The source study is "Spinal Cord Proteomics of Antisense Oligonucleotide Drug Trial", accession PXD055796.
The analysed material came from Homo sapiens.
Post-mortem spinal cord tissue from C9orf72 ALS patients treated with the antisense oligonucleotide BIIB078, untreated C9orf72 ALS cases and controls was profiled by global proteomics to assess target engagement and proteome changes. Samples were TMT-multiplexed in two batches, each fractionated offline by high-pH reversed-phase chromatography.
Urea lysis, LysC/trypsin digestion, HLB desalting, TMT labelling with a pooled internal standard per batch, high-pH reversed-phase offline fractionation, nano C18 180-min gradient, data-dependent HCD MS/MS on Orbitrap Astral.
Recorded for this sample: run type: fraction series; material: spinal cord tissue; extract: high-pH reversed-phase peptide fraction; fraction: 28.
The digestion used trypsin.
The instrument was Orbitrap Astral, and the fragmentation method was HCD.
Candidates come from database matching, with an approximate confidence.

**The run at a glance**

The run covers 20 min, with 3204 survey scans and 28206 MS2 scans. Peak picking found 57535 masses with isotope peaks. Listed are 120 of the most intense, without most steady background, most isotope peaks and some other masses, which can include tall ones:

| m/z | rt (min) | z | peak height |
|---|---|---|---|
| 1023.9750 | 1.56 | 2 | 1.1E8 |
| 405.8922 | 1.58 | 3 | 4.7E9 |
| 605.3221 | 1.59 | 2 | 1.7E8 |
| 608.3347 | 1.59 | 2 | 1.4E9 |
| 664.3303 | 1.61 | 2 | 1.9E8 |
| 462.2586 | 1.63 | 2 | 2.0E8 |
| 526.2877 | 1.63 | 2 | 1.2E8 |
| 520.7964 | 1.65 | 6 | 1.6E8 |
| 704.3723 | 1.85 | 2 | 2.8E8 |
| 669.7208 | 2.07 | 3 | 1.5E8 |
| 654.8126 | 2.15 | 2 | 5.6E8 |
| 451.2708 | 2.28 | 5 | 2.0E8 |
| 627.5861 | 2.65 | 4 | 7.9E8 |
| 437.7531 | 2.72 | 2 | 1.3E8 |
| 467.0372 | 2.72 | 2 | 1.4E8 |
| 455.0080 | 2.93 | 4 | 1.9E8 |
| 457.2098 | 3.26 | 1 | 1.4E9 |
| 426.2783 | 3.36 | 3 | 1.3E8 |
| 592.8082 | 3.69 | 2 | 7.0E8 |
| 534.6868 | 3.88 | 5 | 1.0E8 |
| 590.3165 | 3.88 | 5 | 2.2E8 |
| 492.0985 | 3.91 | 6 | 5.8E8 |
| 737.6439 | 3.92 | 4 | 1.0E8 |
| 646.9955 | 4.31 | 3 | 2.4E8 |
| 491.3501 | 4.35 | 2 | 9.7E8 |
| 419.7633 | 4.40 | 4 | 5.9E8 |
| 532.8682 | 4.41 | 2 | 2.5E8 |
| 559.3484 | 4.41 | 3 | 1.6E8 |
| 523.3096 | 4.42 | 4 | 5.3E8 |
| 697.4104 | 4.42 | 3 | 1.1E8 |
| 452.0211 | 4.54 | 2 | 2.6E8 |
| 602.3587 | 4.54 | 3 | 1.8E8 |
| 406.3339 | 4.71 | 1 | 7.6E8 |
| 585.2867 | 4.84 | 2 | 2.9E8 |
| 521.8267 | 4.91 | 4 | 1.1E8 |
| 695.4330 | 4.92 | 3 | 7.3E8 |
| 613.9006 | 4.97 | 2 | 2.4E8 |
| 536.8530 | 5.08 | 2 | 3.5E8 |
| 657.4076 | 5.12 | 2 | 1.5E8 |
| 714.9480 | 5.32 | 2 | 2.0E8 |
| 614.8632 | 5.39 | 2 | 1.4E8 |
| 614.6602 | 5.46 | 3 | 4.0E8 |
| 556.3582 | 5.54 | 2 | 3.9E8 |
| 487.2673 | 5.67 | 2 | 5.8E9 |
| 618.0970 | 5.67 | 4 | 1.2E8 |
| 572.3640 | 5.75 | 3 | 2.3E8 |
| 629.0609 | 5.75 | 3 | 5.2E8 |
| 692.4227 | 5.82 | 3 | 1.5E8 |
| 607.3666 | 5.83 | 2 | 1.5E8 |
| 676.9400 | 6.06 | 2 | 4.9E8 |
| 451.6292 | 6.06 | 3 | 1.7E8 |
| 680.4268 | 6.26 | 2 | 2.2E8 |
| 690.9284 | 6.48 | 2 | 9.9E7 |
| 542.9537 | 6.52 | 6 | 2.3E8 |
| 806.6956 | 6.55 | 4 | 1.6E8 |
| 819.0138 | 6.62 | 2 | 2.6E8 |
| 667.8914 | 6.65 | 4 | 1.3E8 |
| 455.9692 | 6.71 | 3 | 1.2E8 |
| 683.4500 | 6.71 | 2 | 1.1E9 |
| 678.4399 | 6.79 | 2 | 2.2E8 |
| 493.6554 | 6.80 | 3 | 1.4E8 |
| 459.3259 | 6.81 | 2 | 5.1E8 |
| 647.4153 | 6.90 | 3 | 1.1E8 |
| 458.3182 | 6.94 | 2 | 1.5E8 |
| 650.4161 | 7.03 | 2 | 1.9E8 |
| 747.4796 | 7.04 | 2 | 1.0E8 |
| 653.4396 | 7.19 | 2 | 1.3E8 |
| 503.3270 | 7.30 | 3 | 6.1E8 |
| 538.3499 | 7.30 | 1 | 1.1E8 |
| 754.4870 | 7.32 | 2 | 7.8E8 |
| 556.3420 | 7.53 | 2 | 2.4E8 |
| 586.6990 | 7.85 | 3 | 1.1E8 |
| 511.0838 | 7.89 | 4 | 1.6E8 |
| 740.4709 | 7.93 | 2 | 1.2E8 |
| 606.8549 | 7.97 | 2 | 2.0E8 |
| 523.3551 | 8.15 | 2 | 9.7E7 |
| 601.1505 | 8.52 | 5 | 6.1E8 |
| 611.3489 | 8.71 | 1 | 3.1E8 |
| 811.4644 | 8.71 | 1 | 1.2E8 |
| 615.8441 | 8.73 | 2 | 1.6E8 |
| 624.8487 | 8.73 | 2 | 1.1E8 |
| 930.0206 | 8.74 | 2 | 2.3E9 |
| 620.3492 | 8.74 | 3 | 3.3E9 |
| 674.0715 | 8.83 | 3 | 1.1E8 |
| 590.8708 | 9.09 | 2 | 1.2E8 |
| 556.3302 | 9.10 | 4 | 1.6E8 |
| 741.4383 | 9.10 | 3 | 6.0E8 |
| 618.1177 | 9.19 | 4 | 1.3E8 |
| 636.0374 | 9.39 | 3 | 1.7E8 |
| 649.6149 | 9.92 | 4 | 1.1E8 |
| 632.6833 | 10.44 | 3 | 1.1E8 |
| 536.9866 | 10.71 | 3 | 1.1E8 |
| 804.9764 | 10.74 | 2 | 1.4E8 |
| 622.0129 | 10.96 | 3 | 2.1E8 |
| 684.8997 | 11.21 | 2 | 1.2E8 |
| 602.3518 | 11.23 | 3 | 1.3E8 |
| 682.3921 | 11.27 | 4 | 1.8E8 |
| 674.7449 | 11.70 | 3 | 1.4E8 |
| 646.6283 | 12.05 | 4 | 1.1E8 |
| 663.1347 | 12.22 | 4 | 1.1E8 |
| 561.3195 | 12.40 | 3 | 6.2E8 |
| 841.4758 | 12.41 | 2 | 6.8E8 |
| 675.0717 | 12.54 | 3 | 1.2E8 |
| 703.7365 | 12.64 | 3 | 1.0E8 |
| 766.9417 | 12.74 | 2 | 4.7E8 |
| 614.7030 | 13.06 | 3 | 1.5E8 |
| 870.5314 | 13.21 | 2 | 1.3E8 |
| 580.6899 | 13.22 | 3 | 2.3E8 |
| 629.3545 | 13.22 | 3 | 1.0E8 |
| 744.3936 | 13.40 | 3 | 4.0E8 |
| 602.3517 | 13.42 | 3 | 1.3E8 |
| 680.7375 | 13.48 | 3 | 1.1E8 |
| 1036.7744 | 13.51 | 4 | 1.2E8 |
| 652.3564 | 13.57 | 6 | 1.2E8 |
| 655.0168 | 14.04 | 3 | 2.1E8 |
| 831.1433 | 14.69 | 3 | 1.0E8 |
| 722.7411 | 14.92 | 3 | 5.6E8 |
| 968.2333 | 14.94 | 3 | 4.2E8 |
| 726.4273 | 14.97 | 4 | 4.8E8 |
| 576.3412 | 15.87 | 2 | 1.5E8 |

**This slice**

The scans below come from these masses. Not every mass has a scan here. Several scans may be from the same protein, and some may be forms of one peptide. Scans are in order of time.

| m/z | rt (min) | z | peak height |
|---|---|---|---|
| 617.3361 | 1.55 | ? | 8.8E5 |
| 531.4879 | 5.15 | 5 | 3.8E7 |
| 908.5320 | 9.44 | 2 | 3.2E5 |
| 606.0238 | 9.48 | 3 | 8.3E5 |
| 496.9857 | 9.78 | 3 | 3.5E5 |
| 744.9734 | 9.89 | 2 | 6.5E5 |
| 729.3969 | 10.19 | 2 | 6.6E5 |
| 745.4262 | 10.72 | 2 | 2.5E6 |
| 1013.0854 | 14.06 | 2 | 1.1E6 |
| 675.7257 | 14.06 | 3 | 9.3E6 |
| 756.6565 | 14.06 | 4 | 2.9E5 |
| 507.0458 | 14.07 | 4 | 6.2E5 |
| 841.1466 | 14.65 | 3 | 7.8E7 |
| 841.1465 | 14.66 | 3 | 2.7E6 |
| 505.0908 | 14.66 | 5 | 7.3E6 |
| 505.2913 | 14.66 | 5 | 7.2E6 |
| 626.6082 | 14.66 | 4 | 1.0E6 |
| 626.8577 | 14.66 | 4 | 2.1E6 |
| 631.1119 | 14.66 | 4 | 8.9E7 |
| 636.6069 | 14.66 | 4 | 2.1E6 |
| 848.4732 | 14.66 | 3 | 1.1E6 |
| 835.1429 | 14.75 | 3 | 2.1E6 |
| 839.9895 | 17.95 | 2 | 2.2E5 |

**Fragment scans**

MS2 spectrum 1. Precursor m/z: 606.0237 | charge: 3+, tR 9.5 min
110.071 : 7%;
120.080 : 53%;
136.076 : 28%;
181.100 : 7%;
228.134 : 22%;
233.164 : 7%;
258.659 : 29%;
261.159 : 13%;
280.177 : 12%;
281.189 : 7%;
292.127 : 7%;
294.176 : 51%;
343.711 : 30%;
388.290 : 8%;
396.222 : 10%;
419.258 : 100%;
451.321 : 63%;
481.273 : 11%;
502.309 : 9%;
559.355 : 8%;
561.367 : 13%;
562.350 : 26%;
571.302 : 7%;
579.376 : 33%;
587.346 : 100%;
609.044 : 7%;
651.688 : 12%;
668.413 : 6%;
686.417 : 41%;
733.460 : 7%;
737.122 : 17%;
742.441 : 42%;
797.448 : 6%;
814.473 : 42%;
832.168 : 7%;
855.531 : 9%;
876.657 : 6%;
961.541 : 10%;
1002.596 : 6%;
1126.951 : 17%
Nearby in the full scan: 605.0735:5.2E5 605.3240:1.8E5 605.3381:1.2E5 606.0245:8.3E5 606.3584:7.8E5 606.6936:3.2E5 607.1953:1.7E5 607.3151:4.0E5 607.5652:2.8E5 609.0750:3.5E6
Sequences that fit:
1. [+304.2071]-NPAVQFLYQK[+304.2071] [confident]
Source protein: E3 ubiquitin-protein ligase listerin (LTN1, O94822)
Explained peaks:
120.080 immonium F
136.076 immonium Y
228.134 internal VQ
233.164 internal FL-CO
261.159 internal FL
292.127 internal YQ
396.222 internal PAVQ
419.258 b1
451.321 y1
559.355 a3
561.367 y2-H2O
562.350 y2-NH3
579.376 y2
587.346 b3
668.413 b4-H2O
686.417 b4
742.441 y3
797.448 b5-NH3
814.473 b5
855.531 y4
961.541 b6
1002.596 y5

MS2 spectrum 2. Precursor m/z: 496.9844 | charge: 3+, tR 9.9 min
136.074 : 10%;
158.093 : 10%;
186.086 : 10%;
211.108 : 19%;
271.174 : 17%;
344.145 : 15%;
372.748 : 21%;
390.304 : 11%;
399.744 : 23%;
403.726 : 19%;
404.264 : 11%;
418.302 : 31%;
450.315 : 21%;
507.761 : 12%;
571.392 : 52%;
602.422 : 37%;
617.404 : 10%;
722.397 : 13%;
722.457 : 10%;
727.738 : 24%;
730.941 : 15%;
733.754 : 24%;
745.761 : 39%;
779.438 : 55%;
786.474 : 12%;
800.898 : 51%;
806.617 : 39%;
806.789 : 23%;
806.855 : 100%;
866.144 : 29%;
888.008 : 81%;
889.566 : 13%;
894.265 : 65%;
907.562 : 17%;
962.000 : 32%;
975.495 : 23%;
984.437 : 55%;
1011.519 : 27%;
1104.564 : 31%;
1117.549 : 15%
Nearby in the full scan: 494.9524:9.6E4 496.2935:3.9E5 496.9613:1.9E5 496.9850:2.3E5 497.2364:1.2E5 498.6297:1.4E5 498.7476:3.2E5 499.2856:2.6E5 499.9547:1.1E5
Sequences that fit:
1. [+304.2071]-IIATSQGLLIR [fairly confident]
Source protein: Semaphorin-3C (SEMA3C, Q99985)
Explained peaks:
158.093 y1-NH3
271.174 y2-NH3
390.304 a1
418.302 b1
571.392 y5
602.422 b3
786.474 y7

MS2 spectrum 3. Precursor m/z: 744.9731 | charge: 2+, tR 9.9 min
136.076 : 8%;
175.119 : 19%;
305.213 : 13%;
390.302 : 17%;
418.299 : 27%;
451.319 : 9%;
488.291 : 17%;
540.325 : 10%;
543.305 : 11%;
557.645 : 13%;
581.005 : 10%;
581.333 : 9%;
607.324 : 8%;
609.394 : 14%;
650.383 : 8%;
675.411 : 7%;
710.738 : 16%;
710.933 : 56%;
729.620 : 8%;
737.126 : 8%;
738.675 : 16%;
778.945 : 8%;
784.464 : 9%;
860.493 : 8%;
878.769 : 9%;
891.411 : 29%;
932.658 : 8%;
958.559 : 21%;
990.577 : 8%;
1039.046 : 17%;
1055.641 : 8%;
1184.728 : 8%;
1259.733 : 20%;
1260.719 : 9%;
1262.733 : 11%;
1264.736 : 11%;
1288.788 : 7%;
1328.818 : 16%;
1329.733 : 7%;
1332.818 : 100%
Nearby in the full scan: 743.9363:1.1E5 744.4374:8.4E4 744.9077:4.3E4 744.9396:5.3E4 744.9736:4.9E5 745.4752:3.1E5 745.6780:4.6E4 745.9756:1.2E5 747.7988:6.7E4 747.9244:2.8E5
Sequences that fit:
1. [+304.2071]-IIATSQGLLIR [leaning]
Source protein: Semaphorin-3C (SEMA3C, Q99985), if the peptide is right
Explained peaks:
175.119 y1
305.213 whole tag
390.302 a1
418.299 b1
958.559 y9
1184.728 b9-NH3

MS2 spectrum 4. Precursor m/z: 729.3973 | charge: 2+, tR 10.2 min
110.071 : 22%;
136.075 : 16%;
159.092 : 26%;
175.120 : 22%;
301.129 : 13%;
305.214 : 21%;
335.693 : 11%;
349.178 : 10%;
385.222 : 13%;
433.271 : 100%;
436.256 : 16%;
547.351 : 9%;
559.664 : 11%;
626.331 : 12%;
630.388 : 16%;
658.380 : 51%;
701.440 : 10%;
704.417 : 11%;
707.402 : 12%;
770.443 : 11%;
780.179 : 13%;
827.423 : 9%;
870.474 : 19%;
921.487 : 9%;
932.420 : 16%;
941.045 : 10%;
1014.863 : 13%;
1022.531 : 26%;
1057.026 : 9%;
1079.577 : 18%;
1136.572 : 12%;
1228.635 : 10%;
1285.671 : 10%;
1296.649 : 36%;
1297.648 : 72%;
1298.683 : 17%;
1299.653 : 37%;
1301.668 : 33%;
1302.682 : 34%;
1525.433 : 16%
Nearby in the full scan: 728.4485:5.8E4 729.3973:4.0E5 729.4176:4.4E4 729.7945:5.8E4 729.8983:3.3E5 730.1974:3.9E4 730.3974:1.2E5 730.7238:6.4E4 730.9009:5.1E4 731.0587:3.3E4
Sequences that fit:
1. [+304.2071]-MTLGYWNIR [confident]
Source protein: Glutathione S-transferase Mu 2 (GSTM2, P28161)
Explained peaks:
136.075 immonium Y
159.092 immonium W
175.120 y1
305.214 whole tag
385.222 y3-NH3
436.256 b1
707.402 b4
870.474 b5
921.487 y7
1022.531 y8

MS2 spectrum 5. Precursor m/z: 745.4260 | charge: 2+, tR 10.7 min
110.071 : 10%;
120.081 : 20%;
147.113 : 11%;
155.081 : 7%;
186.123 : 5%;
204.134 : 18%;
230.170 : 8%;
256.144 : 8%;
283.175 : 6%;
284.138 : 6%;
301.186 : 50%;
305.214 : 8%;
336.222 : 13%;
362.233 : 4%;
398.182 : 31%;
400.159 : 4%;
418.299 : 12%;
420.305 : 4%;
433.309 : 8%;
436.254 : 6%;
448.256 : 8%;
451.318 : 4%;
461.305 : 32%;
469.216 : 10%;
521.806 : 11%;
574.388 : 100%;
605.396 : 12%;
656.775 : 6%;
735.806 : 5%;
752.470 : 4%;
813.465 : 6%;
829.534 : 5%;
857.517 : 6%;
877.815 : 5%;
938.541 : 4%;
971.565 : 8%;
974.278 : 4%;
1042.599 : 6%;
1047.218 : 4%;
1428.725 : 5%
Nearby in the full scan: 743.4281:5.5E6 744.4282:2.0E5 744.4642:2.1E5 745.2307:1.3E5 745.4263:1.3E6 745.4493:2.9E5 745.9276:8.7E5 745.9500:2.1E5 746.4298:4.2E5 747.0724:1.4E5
Sequences that fit: no confident match

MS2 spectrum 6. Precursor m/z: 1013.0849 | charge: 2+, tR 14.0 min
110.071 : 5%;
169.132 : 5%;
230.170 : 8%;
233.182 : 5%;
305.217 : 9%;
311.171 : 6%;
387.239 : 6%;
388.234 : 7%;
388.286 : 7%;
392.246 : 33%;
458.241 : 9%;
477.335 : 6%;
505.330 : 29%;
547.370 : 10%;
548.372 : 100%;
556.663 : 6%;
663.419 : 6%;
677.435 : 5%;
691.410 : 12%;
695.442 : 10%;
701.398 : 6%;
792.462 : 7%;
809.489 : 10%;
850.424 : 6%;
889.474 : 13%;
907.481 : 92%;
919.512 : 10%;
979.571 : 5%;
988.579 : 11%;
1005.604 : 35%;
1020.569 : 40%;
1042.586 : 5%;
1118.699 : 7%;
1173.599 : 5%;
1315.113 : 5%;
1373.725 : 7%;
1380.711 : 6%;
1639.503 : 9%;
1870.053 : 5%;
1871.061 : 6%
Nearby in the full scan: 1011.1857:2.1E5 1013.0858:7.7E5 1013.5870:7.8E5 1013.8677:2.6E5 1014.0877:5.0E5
Sequences that fit:
1. [+304.2071]-SLWTDIPVNFPK[+304.2071] [confident]
Source protein: Galactocerebrosidase (GALC, P54803)
Explained peaks:
305.217 whole tag
311.171 internal PVN
392.246 b1
458.241 internal PVNF
477.335 a2
505.330 b2
548.372 y2
663.419 a3
677.435 y3-H2O
691.410 b3
695.442 y3
792.462 b4
809.489 y4
889.474 b5-H2O
907.481 b5
988.579 y6-NH3
1005.604 y6
1020.569 b6
1118.699 y7

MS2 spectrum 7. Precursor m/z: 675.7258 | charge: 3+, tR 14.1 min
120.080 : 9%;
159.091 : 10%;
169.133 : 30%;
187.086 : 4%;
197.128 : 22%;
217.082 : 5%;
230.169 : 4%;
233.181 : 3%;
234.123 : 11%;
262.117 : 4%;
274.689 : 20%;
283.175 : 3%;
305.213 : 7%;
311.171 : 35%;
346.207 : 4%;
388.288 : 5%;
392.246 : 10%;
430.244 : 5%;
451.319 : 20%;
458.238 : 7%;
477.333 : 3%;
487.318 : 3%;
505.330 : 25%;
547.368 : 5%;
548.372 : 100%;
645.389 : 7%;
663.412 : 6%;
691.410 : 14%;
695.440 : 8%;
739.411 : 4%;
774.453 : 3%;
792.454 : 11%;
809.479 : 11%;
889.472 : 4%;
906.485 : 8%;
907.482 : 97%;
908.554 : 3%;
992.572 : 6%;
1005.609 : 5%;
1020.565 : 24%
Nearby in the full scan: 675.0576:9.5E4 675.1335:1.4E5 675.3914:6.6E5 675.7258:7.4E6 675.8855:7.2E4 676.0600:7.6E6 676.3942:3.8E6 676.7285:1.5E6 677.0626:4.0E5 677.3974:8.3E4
The same neutral mass as scan 6, in a different charge state and at about the same time. The peaks in common include that scan's b3, b4, b5, b6, y2, y3, y4 and y6.
Sequences that fit:
1. [+304.2071]-SLWTDIPVNFPK[+304.2071] [confident]
Source protein: Galactocerebrosidase (GALC, P54803)
Explained peaks:
120.080 immonium F
159.091 immonium W
169.133 internal PV-CO
197.128 internal PV
217.082 internal TD
234.123 internal NF-CO
262.117 internal NF
274.689 y2++
305.213 whole tag
311.171 internal PVN
392.246 b1
451.319 y1
458.238 internal PVNF
477.333 a2
487.318 b2-H2O
505.330 b2
548.372 y2
663.412 a3
691.410 b3
695.440 y3
774.453 b4-H2O
792.454 b4
809.479 y4
889.472 b5-H2O
907.482 b5
908.554 y5
992.572 a6
1005.609 y6
1020.565 b6

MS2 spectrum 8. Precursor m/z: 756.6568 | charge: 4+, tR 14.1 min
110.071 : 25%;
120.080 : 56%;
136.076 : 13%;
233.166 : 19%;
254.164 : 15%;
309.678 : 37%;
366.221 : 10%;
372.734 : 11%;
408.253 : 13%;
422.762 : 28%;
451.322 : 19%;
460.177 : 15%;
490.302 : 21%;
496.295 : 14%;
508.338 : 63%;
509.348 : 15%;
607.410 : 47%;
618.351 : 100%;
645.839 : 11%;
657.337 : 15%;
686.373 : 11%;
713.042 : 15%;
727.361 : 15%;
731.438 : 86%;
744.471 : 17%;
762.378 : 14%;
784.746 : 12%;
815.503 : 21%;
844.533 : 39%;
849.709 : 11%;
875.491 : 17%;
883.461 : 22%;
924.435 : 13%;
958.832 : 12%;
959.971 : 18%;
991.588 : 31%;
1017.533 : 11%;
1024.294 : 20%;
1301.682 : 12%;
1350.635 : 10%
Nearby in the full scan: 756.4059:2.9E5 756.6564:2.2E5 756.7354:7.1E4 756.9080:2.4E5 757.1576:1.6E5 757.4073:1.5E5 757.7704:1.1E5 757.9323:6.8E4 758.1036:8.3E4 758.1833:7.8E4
Sequences that fit:
1. [+304.2071]-GQQLIFIFENNIYYC[+57.0215]AHVGK[+304.2071] at M+1 [confident]
Source protein: A-type potassium channel modulatory protein DPP6 (DPP6, P42658)
Explained peaks:
110.071 immonium H
120.080 immonium F
136.076 immonium Y
372.734 y4++
408.253 y5++
451.322 y1
490.302 b2
508.338 y2
607.410 y3
618.351 b3
731.438 b4
744.471 y4
815.503 y5
844.533 b5
959.971 y13++
991.588 b6
1301.682 y8

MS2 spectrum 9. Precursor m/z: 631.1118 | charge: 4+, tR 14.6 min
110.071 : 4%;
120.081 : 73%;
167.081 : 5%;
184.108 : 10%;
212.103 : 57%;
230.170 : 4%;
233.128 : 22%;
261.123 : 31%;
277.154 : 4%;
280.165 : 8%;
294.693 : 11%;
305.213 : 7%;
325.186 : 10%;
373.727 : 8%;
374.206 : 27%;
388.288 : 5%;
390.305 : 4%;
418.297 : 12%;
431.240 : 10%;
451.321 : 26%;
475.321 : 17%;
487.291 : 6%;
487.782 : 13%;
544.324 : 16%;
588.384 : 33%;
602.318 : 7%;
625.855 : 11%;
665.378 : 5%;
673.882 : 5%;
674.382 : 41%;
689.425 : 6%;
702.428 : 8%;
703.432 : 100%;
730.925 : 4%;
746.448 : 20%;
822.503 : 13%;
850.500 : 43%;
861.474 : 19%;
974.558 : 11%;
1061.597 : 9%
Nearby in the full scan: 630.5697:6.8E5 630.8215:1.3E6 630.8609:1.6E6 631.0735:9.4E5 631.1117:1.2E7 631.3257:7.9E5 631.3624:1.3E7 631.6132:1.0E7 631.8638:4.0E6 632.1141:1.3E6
Sequences that fit:
1. [+304.2071]-LGLDFPNLPYLIDGTHK[+304.2071] [confident]
Source protein: Glutathione S-transferase Mu 2 (GSTM2, P28161)
Explained peaks:
110.071 immonium H
120.081 immonium F
184.108 internal PN-CO
212.103 internal PN
233.128 internal PY-CO
261.123 internal PY
277.154 internal YL
294.693 y2++
305.213 whole tag
325.186 internal PNL
373.727 y4++
374.206 internal LPY
390.305 a1
418.297 b1
431.240 y5++
451.321 y1
475.321 b2
487.291 internal LPYL
487.782 y6++
544.324 y7++
588.384 y2
602.318 internal PYLID
625.855 y8++
665.378 y9-H2O++
674.382 y9++
689.425 y3
703.432 b4
730.925 y10++
746.448 y4
822.503 a5
850.500 b5
861.474 y5
974.558 y6
1061.597 b7

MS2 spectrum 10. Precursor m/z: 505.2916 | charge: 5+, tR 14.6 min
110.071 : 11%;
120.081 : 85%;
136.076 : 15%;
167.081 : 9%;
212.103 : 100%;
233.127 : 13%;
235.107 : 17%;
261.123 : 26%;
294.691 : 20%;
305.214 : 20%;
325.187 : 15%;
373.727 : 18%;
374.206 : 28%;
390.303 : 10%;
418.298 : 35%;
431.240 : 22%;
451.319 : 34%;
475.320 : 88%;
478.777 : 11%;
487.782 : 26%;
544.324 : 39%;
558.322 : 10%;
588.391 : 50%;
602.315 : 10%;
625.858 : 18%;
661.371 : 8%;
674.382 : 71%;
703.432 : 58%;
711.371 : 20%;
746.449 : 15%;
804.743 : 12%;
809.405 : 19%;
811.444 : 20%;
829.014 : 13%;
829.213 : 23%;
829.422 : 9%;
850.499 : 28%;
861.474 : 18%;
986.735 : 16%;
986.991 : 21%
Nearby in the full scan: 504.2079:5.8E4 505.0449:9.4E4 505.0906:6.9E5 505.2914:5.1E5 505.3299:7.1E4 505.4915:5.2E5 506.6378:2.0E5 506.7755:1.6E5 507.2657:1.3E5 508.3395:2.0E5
Sequences that fit:
1. [+304.2071]-LGLDFPNLPYLIDGTHK[+304.2071] at M+1 [confident]
Source protein: Glutathione S-transferase Mu 2 (GSTM2, P28161)
Explained peaks:
110.071 immonium H
120.081 immonium F
136.076 immonium Y
212.103 internal PN
233.127 internal PY-CO
261.123 internal PY
294.691 y2++
305.214 whole tag
325.187 internal PNL
373.727 y4++
374.206 internal LPY
390.303 a1
418.298 b1
431.240 y5++
451.319 y1
475.320 b2
478.777 y6-H2O++
487.782 y6++
544.324 y7++
602.315 internal PYLID
625.858 y8++
674.382 y9++
703.432 b4
746.449 y4
850.499 b5
861.474 y5

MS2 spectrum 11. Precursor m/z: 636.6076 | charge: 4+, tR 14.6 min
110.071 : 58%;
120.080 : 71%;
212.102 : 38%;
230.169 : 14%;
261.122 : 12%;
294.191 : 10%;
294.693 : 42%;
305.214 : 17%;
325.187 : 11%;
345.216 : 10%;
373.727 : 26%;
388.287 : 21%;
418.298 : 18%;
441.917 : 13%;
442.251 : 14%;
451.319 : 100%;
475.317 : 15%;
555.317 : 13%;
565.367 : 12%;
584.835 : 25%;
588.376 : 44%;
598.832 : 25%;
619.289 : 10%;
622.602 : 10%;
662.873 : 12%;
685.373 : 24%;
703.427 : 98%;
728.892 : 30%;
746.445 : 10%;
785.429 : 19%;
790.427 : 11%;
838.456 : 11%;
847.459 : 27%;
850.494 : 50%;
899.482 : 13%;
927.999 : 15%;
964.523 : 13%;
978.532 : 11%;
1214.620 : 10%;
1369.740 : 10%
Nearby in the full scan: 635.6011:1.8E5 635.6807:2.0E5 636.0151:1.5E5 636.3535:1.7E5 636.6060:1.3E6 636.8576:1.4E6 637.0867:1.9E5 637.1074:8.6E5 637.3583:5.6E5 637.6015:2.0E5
Relative to scan 9, this peptide measures about 21.98 Da heavier. Recurring here: scan 9's b2, b4, b5, y1, y2, y2++, y4 and y4++. Shifted by that mass, divided by the ion's charge: scan 9's y7++ to 555.317, y9++ to 685.373.
Sequences that fit:
1. [+304.2071]-LGLDFPNLPYLIDGTHK[+304.2071] and a sodium ion in place of a proton (+21.982 Da), position not fixed by the fragments [fairly confident]
Source protein: Glutathione S-transferase Mu 2 (GSTM2, P28161)
Explained peaks:
110.071 immonium H
120.080 immonium F
212.102 internal PN
261.122 internal PY
294.693 y2++
305.214 whole tag
325.187 internal PNL
345.216 y3++
373.727 y4++
418.298 b1
451.319 y1
475.317 b2
555.317 y7++
588.376 y2
685.373 y9++
703.427 b4
746.445 y4
790.427 y11-NH3++
838.456 y12-H2O++
847.459 y12++
850.494 b5
978.532 y6-H2O
1369.740 y9

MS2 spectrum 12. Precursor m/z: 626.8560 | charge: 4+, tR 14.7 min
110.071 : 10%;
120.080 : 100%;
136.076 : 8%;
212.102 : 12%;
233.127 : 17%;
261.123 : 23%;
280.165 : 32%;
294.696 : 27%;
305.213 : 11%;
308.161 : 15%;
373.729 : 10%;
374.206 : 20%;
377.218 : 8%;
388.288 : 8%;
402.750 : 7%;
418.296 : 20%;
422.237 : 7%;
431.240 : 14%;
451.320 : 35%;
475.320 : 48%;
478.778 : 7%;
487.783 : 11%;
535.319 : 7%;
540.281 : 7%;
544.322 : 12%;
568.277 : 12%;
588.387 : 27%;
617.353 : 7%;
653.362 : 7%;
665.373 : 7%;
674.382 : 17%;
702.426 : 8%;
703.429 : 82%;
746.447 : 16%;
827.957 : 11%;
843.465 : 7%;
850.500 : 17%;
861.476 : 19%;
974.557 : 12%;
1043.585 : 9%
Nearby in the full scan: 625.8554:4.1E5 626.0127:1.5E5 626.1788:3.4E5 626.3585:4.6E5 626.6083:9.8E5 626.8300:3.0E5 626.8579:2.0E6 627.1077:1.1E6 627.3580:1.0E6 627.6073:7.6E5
Relative to scan 9, this peptide measures about 17.02 Da lighter. Recurring here: scan 9's y4, y4++, y5, y5++, y6, y6++, y7++ and y9++.
Sequences that fit:
1. [+304.2071]-LGLDFPN[-17.0265]LPYLIDGTHK[+304.2071] [leaning]
Source protein: Glutathione S-transferase Mu 2 (GSTM2, P28161), if the peptide is right
Explained peaks:
110.071 immonium H
120.080 immonium F
136.076 immonium Y
233.127 internal PY-CO
261.123 internal PY
294.696 y2++
305.213 whole tag
308.161 internal PN[-17.0265]L
373.729 y4++
374.206 internal LPY
418.296 b1
422.237 y5-H2O++
431.240 y5++
451.320 y1
475.320 b2
478.778 y6-H2O++
487.783 y6++
535.319 y7-H2O++
544.322 y7++
568.277 internal PN[-17.0265]LPY
665.373 y9-H2O++
674.382 y9++
703.429 b4
746.447 y4
827.957 y12++
843.465 y5-H2O
850.500 b5
861.476 y5
974.557 y6

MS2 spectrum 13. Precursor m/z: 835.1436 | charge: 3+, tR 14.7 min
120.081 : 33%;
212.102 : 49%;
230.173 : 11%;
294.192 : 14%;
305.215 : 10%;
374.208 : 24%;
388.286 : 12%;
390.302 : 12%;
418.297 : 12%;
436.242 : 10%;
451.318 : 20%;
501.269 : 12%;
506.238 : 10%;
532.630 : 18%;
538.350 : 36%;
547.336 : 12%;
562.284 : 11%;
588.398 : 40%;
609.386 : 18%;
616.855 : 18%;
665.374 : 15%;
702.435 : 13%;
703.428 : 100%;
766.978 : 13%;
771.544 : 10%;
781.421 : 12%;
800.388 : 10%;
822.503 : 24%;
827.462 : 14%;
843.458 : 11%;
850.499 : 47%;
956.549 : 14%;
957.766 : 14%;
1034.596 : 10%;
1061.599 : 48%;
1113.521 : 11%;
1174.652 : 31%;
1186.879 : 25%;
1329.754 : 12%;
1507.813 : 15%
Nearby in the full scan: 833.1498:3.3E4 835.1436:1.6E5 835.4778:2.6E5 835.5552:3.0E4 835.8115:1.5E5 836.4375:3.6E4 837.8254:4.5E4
Relative to scan 9, the neutral mass is about 18.01 Da lighter. The peaks in common include that scan's b1, b4, b5, b7 and y1. Shifted by that mass, divided by the ion's charge: scan 9's y5 to 843.458, y6 to 956.549, y8++ to 616.855, y9++ to 665.374.
Sequences that fit:
1. [+304.2071]-LGLDFPNLPYLIDGT[-18.0106]HK[+304.2071] [tentative]
2. [+304.2071]-LGLDFPNLPYLID[-18.0106]GTHK[+304.2071] [doubtful]
Too few site-determining ions to place the modification firmly.
Source protein: Glutathione S-transferase Mu 2 (GSTM2, P28161)
Explained peaks under the best match:
120.081 immonium F
212.102 internal PN
305.215 whole tag
374.208 internal LPY
390.302 a1
418.297 b1
451.318 y1
588.398 b3
616.855 y8++
665.374 y9++
703.428 b4
822.503 a5
827.462 y12++
843.458 y5
850.499 b5
956.549 y6
1061.599 b7
1329.754 y9

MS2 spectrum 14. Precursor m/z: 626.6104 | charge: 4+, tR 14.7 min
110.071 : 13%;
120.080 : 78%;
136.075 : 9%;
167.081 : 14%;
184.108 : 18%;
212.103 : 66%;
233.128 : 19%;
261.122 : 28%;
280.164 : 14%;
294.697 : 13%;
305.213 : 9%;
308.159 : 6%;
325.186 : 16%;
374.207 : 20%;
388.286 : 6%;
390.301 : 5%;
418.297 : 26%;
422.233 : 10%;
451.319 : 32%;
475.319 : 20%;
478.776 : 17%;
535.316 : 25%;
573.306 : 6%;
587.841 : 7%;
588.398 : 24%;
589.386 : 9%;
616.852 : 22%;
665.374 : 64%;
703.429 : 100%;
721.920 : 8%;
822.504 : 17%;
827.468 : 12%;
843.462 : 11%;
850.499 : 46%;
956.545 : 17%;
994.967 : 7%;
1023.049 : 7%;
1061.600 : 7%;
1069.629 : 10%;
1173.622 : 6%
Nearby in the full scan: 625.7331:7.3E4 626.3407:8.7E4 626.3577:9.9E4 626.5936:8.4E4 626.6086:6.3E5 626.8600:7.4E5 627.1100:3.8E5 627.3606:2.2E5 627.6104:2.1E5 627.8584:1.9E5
Relative to scan 9, the neutral mass is about 18.01 Da lighter. Recurring here: scan 9's b1, b2, b4, b5, b7, y1 and y2++. Moved by the same mass, divided by the ion's charge: scan 9's y5 to 843.462, y5++ to 422.233, y6 to 956.545, y6++ to 478.776, y7++ to 535.316.
Sequences that fit:
1. [+304.2071]-LGLDFPNLPYLIDGT[-18.0106]HK[+304.2071] [tentative]
2. [+304.2071]-LGLDFPNLPYLID[-18.0106]GTHK[+304.2071] [doubtful]
Too few site-determining ions to place the modification firmly.
Source protein: Glutathione S-transferase Mu 2 (GSTM2, P28161)
Explained peaks under the best match:
110.071 immonium H
120.080 immonium F
136.075 immonium Y
184.108 internal PN-CO
212.103 internal PN
233.128 internal PY-CO
261.122 internal PY
294.697 y2++
305.213 whole tag
325.186 internal PNL
374.207 internal LPY
390.301 a1
418.297 b1
422.233 y5++
451.319 y1
475.319 b2
478.776 y6++
535.316 y7++
588.398 b3
616.852 y8++
665.374 y9++
703.429 b4
721.920 y10++
822.504 a5
827.468 y12++
843.462 y5
850.499 b5
956.545 y6
1061.600 b7
1069.629 y7

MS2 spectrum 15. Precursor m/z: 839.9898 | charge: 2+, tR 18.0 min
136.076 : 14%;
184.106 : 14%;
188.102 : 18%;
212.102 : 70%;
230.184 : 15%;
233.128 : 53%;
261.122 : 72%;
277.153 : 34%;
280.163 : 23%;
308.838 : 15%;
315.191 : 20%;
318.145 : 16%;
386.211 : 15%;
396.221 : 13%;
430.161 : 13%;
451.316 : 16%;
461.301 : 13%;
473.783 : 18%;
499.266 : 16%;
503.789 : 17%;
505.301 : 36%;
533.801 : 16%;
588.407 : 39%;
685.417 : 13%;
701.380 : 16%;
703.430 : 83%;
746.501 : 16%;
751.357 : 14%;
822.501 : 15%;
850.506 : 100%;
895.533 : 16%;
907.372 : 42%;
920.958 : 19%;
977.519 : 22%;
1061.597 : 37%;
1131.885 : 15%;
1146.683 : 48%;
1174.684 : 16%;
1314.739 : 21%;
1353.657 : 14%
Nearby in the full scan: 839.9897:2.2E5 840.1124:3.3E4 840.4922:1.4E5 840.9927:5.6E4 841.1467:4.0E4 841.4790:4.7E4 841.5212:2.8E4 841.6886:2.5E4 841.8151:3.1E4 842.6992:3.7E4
Compared with scan 9, this peptide measures about 842.45 Da lighter. Recurring here: that scan's b4, b5 and b7.
Sequences that fit:
1. [+304.2071]-LGLDFPNLPYLI [leaning]
Source protein: Glutathione S-transferase Mu 2 (GSTM2, P28161) (or a close relative), if the peptide is right
Explained peaks:
136.076 immonium Y
505.301 y4
588.407 b3
685.417 b4-H2O
703.430 b4
850.506 b5
1061.597 b7
1146.683 a8
1174.684 b8

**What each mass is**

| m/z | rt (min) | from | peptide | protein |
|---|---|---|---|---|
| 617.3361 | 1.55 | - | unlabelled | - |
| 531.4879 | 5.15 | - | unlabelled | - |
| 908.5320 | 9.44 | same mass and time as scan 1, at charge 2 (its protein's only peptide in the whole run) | [+304.2071]-NPAVQFLYQK[+304.2071] | LTN1 (rests on one peptide) |
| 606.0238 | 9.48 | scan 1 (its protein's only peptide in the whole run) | [+304.2071]-NPAVQFLYQK[+304.2071] | LTN1 (rests on one peptide) |
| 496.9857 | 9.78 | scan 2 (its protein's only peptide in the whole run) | [+304.2071]-IIATSQGLLIR | SEMA3C (rests on one peptide) |
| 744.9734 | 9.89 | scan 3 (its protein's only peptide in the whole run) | [+304.2071]-IIATSQGLLIR (uncertain) | SEMA3C, if the peptide is right (rests on one peptide) |
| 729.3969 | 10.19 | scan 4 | [+304.2071]-MTLGYWNIR | GSTM2 |
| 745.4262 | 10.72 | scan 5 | unlabelled | - |
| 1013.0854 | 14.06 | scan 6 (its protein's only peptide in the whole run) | [+304.2071]-SLWTDIPVNFPK[+304.2071] | GALC (rests on one peptide) |
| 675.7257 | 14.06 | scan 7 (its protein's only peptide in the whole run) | [+304.2071]-SLWTDIPVNFPK[+304.2071] | GALC (rests on one peptide) |
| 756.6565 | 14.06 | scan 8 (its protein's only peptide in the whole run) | [+304.2071]-GQQLIFIFENNIYYC[+57.0215]AHVGK[+304.2071] at M+1 | DPP6 (rests on one peptide) |
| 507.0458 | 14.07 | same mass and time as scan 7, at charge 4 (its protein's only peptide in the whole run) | [+304.2071]-SLWTDIPVNFPK[+304.2071] | GALC (rests on one peptide) |
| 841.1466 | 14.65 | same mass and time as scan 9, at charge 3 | [+304.2071]-LGLDFPNLPYLIDGTHK[+304.2071] | GSTM2 |
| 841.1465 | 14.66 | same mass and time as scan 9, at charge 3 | [+304.2071]-LGLDFPNLPYLIDGTHK[+304.2071] | GSTM2 |
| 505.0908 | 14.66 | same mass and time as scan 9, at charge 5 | [+304.2071]-LGLDFPNLPYLIDGTHK[+304.2071] | GSTM2 |
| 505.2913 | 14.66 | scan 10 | [+304.2071]-LGLDFPNLPYLIDGTHK[+304.2071] at M+1 | GSTM2 |
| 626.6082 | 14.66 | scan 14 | [+304.2071]-LGLDFPNLPYLIDGT[-18.0106]HK[+304.2071] (site uncertain) | GSTM2 |
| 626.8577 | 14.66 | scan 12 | [+304.2071]-LGLDFPN[-17.0265]LPYLIDGTHK[+304.2071] (uncertain) | GSTM2, if the peptide is right |
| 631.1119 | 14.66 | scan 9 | [+304.2071]-LGLDFPNLPYLIDGTHK[+304.2071] | GSTM2 |
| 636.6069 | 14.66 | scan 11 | [+304.2071]-LGLDFPNLPYLIDGTHK[+304.2071], carrying a sodium ion in place of a proton (+21.982 Da) at an undetermined site | GSTM2 |
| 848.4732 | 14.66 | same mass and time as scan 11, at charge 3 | [+304.2071]-LGLDFPNLPYLIDGTHK[+304.2071] with a sodium ion in place of a proton (+21.982 Da); the site is not settled | GSTM2 |
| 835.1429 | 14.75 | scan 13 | [+304.2071]-LGLDFPNLPYLIDGT[-18.0106]HK[+304.2071] (site uncertain) | GSTM2 |
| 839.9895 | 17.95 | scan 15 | [+304.2071]-LGLDFPNLPYLI (uncertain) | GSTM2 (or a close relative), if the peptide is right |

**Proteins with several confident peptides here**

- Scans 4, 9, 10, 11, 13 and 14: 2 peptides of Glutathione S-transferase Mu 2 (GSTM2, P28161). These scans cover residues 3-11 and 53-69 of its 218 residues. Scans 12 and 15 may belong here too.